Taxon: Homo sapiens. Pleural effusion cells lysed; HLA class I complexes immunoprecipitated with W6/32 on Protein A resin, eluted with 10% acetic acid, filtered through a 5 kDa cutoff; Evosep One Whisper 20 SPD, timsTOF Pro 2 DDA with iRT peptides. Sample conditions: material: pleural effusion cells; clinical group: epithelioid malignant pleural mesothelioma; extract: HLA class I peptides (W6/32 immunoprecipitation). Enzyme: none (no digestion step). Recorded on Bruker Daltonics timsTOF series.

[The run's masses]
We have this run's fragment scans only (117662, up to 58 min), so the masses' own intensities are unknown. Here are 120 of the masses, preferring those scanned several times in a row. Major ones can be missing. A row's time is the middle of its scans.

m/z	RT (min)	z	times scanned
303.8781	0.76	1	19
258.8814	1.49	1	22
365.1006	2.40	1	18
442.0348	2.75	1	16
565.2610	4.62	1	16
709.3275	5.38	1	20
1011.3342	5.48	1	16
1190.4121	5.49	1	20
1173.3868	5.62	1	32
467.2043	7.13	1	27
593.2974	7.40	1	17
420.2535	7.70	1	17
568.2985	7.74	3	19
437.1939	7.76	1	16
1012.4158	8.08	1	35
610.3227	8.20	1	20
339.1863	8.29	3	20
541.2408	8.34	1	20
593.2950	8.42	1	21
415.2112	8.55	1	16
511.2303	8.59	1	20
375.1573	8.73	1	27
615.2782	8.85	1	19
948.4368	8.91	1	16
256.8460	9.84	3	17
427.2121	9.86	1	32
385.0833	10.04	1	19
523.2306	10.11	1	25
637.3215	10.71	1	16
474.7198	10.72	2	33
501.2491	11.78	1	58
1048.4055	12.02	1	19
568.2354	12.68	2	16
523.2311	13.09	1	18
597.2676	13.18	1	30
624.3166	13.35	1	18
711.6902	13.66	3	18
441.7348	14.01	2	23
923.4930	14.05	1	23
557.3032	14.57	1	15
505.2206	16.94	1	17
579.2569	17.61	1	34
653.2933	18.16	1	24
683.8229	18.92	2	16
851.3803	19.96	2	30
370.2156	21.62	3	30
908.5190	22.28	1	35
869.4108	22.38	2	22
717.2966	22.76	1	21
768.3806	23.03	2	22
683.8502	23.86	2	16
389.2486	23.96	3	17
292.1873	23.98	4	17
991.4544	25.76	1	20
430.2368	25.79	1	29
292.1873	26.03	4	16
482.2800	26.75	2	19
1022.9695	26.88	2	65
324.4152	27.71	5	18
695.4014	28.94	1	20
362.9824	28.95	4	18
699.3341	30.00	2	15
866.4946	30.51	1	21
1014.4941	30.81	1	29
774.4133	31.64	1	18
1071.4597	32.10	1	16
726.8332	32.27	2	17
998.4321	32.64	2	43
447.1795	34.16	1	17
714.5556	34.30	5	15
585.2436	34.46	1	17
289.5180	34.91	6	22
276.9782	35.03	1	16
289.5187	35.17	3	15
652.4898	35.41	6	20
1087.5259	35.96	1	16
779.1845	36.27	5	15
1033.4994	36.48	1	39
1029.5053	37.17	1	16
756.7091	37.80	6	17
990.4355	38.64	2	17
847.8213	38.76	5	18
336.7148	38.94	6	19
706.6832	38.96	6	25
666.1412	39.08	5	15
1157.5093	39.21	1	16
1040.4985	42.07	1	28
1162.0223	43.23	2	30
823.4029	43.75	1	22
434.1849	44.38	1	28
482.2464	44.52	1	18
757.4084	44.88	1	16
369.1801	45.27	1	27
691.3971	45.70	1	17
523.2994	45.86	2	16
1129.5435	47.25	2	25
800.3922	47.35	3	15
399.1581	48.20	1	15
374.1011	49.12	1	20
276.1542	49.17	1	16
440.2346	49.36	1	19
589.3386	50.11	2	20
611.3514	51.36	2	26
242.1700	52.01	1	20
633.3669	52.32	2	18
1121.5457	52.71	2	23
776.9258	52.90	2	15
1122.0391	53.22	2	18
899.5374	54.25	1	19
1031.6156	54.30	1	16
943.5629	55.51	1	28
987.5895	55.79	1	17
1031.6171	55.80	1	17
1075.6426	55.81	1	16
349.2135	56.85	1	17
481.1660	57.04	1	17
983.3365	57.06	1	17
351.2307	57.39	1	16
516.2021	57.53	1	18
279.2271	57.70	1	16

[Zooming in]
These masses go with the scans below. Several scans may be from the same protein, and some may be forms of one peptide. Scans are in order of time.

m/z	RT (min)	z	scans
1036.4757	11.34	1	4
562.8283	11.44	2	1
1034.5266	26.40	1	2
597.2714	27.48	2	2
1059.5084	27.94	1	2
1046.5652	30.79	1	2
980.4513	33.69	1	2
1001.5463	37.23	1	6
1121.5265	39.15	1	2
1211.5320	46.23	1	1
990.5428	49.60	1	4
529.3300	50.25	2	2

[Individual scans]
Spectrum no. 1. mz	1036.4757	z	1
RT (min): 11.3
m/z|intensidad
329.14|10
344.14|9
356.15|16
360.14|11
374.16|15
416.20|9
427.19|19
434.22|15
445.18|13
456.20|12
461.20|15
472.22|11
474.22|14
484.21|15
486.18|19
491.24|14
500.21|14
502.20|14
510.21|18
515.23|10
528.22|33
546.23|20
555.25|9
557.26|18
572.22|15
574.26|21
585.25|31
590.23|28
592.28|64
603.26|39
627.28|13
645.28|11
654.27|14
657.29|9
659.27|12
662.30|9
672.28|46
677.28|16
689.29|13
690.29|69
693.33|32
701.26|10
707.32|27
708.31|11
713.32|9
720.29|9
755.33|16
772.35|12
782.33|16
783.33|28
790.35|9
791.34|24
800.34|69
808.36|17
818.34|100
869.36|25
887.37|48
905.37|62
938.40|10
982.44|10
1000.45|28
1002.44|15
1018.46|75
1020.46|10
Putative IDs:
#1 VEDTTGSQSL (confident)
Protein: DNA mismatch repair protein Msh2 (MSH2, P43246)
Assigned peaks:
mz,ion
434.22,y4
491.24,y5
592.28,y6
693.33,y7
808.36,y8
344.14,b3
445.18,b4
546.23,b5
603.26,b6
690.29,b7
818.34,b8
905.37,b9
416.20,y4-H2O
474.22,y5-NH3
790.35,y8-H2O
791.34,y8-NH3
528.22,b5-H2O
585.25,b6-H2O
672.28,b7-H2O
800.34,b8-H2O
887.37,b9-H2O
662.30,a7
1018.46,parent-H2O
360.14,internal GSQS
374.16,internal TGSQ

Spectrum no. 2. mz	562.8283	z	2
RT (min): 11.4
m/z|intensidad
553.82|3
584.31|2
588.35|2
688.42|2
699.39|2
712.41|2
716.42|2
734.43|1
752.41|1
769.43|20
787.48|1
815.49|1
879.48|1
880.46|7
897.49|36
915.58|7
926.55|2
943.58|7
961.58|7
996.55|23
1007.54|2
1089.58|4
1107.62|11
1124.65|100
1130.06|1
Putative IDs:
#1 KVQGKRFVY (confident)
Protein: GA-binding protein alpha chain (GABPA, Q06546)
Assigned peaks:
mz,ion
584.31,y4
712.41,y5
769.43,y6
897.49,y7
996.55,y8
943.58,b8
752.41,y6-NH3
880.46,y7-NH3
926.55,b8-NH3
915.58,a8
553.82,parent-H2O²⁺
1124.65,parent

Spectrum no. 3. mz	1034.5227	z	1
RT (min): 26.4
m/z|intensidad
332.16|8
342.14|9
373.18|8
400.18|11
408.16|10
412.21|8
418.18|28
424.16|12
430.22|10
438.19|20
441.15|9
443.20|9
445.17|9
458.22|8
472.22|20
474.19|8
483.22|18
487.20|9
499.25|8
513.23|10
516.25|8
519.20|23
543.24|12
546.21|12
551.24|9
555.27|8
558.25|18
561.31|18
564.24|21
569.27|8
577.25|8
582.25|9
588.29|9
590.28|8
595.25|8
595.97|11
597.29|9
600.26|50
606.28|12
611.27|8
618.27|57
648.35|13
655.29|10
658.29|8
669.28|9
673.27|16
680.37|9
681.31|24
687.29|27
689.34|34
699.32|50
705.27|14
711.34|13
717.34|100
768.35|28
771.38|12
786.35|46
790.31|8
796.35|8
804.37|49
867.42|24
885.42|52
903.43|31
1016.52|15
Putative IDs:
#1 VEASSSGVSVL (fairly confident)
#2 VADSSGTVSVI (doubtful)
Another sequence also explains some of the peaks.
Protein: Proliferation-associated protein 2G4 (PA2G4, Q9UQ80)
Assigned peaks, taking the likeliest candidate:
mz,ion
561.31,y6
648.35,y7
618.27,b7
717.34,b8
804.37,b9
903.43,b10
543.24,b6-H2O
600.26,b7-H2O
699.32,b8-H2O
786.35,b9-H2O
885.42,b10-H2O
689.34,a8
1016.52,parent-H2O

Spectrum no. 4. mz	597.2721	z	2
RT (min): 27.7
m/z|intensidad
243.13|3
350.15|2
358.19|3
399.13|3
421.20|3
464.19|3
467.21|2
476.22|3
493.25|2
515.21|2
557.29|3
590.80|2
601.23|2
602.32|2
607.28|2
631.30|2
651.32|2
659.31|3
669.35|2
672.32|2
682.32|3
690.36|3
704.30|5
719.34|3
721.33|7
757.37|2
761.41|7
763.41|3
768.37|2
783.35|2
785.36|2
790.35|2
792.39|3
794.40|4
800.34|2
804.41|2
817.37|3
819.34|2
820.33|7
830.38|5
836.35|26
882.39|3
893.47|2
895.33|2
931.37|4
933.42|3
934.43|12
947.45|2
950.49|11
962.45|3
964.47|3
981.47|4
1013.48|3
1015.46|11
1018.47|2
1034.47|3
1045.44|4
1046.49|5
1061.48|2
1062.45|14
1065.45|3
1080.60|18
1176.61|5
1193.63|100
Putative IDs:
#1 KEYWNDPEL (confident)
Protein: Protein KRI1 homolog (KRI1, Q8N9T8)
Assigned peaks:
mz,ion
358.19,y3
1065.45,y8
421.20,b3
607.28,b4
721.33,b5
836.35,b6
933.42,b7
467.21,b7²⁺
1062.45,b8
243.13,y2-H2O
704.30,b5-NH3
819.34,b6-NH3
1045.44,b8-NH3
464.19,internal YWN

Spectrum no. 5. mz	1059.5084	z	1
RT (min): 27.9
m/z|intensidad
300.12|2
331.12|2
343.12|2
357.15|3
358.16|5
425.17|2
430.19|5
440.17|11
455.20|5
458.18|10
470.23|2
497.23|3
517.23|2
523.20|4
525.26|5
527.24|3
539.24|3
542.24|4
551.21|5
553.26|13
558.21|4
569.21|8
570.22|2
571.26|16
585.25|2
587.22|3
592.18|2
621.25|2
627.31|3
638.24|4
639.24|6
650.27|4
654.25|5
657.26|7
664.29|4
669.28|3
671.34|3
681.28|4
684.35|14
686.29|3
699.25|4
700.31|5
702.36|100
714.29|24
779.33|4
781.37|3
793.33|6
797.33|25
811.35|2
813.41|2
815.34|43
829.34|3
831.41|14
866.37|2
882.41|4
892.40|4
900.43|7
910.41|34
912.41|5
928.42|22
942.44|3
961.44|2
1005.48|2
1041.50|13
Putative IDs:
#1 VEEPSDGTIL (confident)
Protein: Platelet-derived growth factor C (PDGFC, Q9NRA1)
Assigned peaks:
mz,ion
702.36,y7
831.41,y8
358.16,b3
455.20,b4
542.24,b5
657.26,b6
714.29,b7
815.34,b8
928.42,b9
684.35,y7-H2O
942.44,y9-H2O
639.24,b6-H2O
797.33,b8-H2O
910.41,b9-H2O
686.29,a7
900.43,a9
1041.50,parent-H2O
300.12,internal PSD
458.18,internal PSDGT
571.26,internal PSDGTI

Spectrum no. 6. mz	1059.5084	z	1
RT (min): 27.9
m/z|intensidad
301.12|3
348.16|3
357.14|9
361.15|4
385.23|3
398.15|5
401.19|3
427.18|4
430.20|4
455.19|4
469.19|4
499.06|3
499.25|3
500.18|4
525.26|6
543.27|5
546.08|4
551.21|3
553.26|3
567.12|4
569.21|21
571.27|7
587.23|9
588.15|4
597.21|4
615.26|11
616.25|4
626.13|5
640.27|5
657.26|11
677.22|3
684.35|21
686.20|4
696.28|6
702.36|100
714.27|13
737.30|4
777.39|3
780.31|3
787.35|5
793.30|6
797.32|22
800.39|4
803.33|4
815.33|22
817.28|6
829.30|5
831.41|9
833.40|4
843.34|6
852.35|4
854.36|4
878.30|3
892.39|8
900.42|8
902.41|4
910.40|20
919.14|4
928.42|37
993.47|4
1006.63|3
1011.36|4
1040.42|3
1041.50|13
The same precursor as scan 5 and at about the same time. Recurring here: that scan's b6, b7, b8, b9, y7 and y8.
Putative IDs:
#1 VEEPSDGTIL (confident)
Protein: Platelet-derived growth factor C (PDGFC, Q9NRA1)
Assigned peaks:
mz,ion
702.36,y7
831.41,y8
657.26,b6
714.27,b7
815.33,b8
928.42,b9
684.35,y7-H2O
696.28,b7-H2O
797.32,b8-H2O
910.40,b9-H2O
787.35,a8
900.42,a9
1041.50,parent-H2O
357.14,internal PSDG
571.27,internal PSDGTI

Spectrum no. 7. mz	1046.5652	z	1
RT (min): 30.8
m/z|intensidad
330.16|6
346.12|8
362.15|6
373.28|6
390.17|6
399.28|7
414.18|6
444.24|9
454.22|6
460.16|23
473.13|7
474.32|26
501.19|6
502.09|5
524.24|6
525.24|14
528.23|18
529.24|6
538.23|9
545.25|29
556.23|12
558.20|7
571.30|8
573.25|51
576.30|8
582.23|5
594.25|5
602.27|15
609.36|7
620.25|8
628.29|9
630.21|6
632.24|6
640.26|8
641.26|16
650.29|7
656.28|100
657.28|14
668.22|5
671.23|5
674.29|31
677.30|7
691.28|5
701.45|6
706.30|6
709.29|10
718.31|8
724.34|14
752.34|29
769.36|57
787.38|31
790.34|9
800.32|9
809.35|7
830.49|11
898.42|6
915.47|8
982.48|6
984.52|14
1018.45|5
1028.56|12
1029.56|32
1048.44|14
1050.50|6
Putative IDs:
#1 SEENITIKL (confident)
Protein: DNA mismatch repair protein Msh2 (MSH2, P43246)
Assigned peaks:
mz,ion
373.28,y3
474.32,y4
701.45,y6
830.49,y7
346.12,b3
460.16,b4
573.25,b5
674.29,b6
787.38,b7
915.47,b8
556.23,b5-NH3
656.28,b6-H2O
657.28,b6-NH3
769.36,b7-H2O
898.42,b8-NH3
545.25,a5
1028.56,parent-H2O
1029.56,parent-NH3

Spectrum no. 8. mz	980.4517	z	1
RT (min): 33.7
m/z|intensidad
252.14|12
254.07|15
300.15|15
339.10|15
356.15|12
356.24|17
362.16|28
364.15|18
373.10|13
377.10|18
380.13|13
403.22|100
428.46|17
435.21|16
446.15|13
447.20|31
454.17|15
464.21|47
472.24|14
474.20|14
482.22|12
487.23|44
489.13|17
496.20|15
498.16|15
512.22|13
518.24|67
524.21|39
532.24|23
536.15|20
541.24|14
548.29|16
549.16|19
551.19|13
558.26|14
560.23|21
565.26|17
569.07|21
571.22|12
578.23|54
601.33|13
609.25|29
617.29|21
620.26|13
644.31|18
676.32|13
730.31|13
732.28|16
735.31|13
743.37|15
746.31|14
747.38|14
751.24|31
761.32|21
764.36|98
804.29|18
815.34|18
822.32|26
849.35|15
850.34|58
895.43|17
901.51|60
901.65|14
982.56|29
Putative IDs:
#1 SEFVDPSSL (confident)
Protein: Calcium homeostasis modulator protein 2 (CALHM2, Q9HA72)
Assigned peaks:
mz,ion
403.22,y4
518.24,y5
617.29,y6
764.36,y7
364.15,b3
578.23,b5
849.35,b8
560.23,b5-H2O
362.16,internal FVD

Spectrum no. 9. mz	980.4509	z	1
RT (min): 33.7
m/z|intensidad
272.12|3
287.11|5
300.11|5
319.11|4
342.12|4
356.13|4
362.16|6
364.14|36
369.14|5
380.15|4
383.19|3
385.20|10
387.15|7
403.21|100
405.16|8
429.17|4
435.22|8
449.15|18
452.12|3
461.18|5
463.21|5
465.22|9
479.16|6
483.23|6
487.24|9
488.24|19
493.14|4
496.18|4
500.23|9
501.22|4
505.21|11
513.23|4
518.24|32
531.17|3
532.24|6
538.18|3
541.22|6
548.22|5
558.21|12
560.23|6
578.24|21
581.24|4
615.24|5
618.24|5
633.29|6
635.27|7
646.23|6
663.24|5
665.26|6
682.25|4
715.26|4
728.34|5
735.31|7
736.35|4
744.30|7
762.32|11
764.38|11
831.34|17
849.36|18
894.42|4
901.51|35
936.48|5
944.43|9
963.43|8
The same precursor as scan 8 and at about the same time. Shared peaks include scan 8's b3, b5, b8, y4, y5 and y7.
Putative IDs:
#1 SEFVDPSSL (confident)
Protein: Calcium homeostasis modulator protein 2 (CALHM2, Q9HA72)
Assigned peaks:
mz,ion
403.21,y4
518.24,y5
764.38,y7
364.14,b3
463.21,b4
578.24,b5
762.32,b7
849.36,b8
385.20,y4-H2O
500.23,y5-H2O
560.23,b5-H2O
744.30,b7-H2O
831.34,b8-H2O
435.22,a4
963.43,parent-NH3
272.12,internal PSS
300.11,internal DPS
362.16,internal FVD
387.15,internal DPSS

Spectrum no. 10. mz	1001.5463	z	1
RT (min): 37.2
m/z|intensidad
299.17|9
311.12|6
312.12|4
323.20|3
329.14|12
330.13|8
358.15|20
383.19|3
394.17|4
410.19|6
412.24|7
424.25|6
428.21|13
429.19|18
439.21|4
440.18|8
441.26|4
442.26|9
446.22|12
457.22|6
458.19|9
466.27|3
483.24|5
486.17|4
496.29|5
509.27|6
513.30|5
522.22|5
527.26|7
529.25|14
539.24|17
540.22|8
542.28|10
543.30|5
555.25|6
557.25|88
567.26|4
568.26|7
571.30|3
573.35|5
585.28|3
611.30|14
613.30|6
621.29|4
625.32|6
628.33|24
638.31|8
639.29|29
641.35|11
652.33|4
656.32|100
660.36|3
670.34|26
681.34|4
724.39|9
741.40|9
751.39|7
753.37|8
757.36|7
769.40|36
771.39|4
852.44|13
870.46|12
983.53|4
Putative IDs:
#1 VEEAQVITL (confident)
Protein: GA-binding protein alpha chain (GABPA, Q06546)
Assigned peaks:
mz,ion
573.35,y5
358.15,b3
429.19,b4
557.25,b5
656.32,b6
769.40,b7
870.46,b8
539.24,b5-H2O
540.22,b5-NH3
638.31,b6-H2O
639.29,b6-NH3
751.39,b7-H2O
852.44,b8-H2O
529.25,a5
628.33,a6
741.40,a7
983.53,parent-H2O
299.17,internal AQV
329.14,internal EAQ
428.21,internal EAQV
442.26,internal QVIT
458.19,internal EEAQ

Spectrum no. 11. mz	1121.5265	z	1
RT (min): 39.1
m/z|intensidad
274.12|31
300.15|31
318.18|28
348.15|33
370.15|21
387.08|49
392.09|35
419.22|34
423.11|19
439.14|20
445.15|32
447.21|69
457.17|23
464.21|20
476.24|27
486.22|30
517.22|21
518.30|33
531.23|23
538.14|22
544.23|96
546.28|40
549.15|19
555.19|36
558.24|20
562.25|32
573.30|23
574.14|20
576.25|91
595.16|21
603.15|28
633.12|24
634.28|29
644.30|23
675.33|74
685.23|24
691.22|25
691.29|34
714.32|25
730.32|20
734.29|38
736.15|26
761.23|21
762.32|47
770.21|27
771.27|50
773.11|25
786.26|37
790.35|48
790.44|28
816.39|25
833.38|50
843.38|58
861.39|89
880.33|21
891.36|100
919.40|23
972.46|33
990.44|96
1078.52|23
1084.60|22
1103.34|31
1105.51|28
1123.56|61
Putative IDs:
#1 VEAFVEDAEL (confident)
Protein: DNA mismatch repair protein Msh2 (MSH2, P43246)
Assigned peaks:
mz,ion
576.25,y5
300.15,b3
447.21,b4
546.28,b5
675.33,b6
790.35,b7
861.39,b8
990.44,b9
558.24,y5-H2O
843.38,b8-H2O
419.22,a4
518.30,a5
318.18,internal AFV
348.15,internal EAF
445.15,internal EDAE

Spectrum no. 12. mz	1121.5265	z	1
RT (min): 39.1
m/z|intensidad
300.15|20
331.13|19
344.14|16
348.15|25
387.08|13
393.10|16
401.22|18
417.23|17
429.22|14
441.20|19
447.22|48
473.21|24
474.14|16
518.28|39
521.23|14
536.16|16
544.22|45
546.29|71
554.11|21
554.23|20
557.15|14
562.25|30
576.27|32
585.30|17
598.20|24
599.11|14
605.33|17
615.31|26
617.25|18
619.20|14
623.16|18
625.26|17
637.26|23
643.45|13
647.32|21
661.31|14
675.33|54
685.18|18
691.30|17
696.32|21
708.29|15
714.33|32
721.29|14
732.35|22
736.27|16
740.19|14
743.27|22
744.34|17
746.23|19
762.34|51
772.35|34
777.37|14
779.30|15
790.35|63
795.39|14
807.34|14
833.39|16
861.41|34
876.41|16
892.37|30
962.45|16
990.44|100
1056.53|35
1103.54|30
Same precursor as scan 11 and at about the same time. Shared peaks include scan 11's b3, b4, b5, b6, b7, b8 and b9.
Putative IDs:
#1 VEAFVEDAEL (confident)
Protein: DNA mismatch repair protein Msh2 (MSH2, P43246)
Assigned peaks:
mz,ion
300.15,b3
447.22,b4
546.29,b5
675.33,b6
790.35,b7
861.41,b8
990.44,b9
772.35,b7-H2O
833.39,a8
962.45,a9
1103.54,parent-H2O
344.14,internal VED
348.15,internal EAF

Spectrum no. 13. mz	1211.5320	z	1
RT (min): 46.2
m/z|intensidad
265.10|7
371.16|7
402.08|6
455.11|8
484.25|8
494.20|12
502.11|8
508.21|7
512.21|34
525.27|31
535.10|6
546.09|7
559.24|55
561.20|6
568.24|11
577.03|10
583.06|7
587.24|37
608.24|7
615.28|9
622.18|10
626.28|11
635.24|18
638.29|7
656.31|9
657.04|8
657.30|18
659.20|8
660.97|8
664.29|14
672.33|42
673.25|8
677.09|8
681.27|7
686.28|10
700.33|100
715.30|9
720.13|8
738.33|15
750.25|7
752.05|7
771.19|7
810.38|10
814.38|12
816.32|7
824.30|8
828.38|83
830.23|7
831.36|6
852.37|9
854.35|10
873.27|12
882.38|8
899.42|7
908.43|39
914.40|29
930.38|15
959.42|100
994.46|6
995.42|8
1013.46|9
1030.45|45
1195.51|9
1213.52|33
Putative IDs:
#1 STDPWIQMAY (confident)
Protein: Lysine-specific histone demethylase 2 (KDM1B, Q8NB78)
Assigned peaks:
mz,ion
512.21,y4
908.43,y7
587.24,b5
700.33,b6
828.38,b7
959.42,b8
1030.45,b9
494.20,y4-H2O
559.24,a5
672.33,a6
525.27,internal PWIQ
656.31,internal PWIQM

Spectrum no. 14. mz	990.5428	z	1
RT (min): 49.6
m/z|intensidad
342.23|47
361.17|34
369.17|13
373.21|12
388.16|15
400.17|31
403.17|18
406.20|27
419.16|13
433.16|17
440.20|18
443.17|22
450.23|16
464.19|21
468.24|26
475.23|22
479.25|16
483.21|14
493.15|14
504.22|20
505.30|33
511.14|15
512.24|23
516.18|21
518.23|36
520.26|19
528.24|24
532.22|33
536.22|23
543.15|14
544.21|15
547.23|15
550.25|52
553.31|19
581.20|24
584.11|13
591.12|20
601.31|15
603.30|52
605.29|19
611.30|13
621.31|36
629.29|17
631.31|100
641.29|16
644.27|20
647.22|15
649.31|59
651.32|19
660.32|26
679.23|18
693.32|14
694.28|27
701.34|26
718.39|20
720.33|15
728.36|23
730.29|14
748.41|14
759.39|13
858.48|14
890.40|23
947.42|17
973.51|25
Putative IDs:
#1 LEVGSYPIL (fairly confident)
Protein: DDB1- and CUL4-associated factor 10 (DCAF10, Q5QP82)
Assigned peaks:
mz,ion
342.23,y3
505.30,y4
748.41,y7
649.31,b6
468.24,b5-H2O
631.31,b6-H2O
728.36,b7-H2O
973.51,parent-NH3

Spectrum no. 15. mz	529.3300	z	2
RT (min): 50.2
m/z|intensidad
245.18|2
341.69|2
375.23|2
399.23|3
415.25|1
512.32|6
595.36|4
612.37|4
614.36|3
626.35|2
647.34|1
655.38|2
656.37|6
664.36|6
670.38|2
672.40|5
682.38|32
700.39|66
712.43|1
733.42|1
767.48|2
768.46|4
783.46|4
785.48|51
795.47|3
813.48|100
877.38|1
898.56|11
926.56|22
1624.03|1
Putative IDs:
#1 REIITSILL (confident)
Protein: Protein-tyrosine kinase 2-beta (PTK2B, Q14289)
Assigned peaks:
mz,ion
245.18,y2
399.23,b3
512.32,b4
700.39,b6
813.48,b7
926.56,b8
595.36,b5-H2O
682.38,b6-H2O
341.69,b6-H2O²⁺
795.47,b7-H2O
672.40,a6
785.48,a7
898.56,a8
415.25,internal IITS

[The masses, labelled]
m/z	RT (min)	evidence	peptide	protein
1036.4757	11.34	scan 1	VEDTTGSQSL	MSH2
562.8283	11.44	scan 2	KVQGKRFVY	GABPA
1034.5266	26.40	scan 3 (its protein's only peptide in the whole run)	VEASSSGVSVL	PA2G4 (rests on one peptide)
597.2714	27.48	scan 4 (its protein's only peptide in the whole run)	KEYWNDPEL	KRI1 (rests on one peptide)
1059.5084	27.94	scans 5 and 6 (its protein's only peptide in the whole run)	VEEPSDGTIL	PDGFC (rests on one peptide)
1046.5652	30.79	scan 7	SEENITIKL	MSH2
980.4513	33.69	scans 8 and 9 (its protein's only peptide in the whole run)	SEFVDPSSL	CALHM2 (rests on one peptide)
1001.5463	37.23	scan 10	VEEAQVITL	GABPA
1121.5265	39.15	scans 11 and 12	VEAFVEDAEL	MSH2
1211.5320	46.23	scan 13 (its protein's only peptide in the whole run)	STDPWIQMAY	KDM1B (rests on one peptide)
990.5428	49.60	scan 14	LEVGSYPIL	DCAF10
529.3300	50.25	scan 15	REIITSILL	PTK2B

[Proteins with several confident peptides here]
- Scans 1, 7, 11 and 12: 3 peptides of DNA mismatch repair protein Msh2 (MSH2, P43246). These scans cover residues 317-326, 363-372 and 900-908 of its 934 residues.
- Scans 2 and 10: 2 peptides of GA-binding protein alpha chain (GABPA, Q06546). These scans cover residues 138-146 and 389-397 of its 454 residues.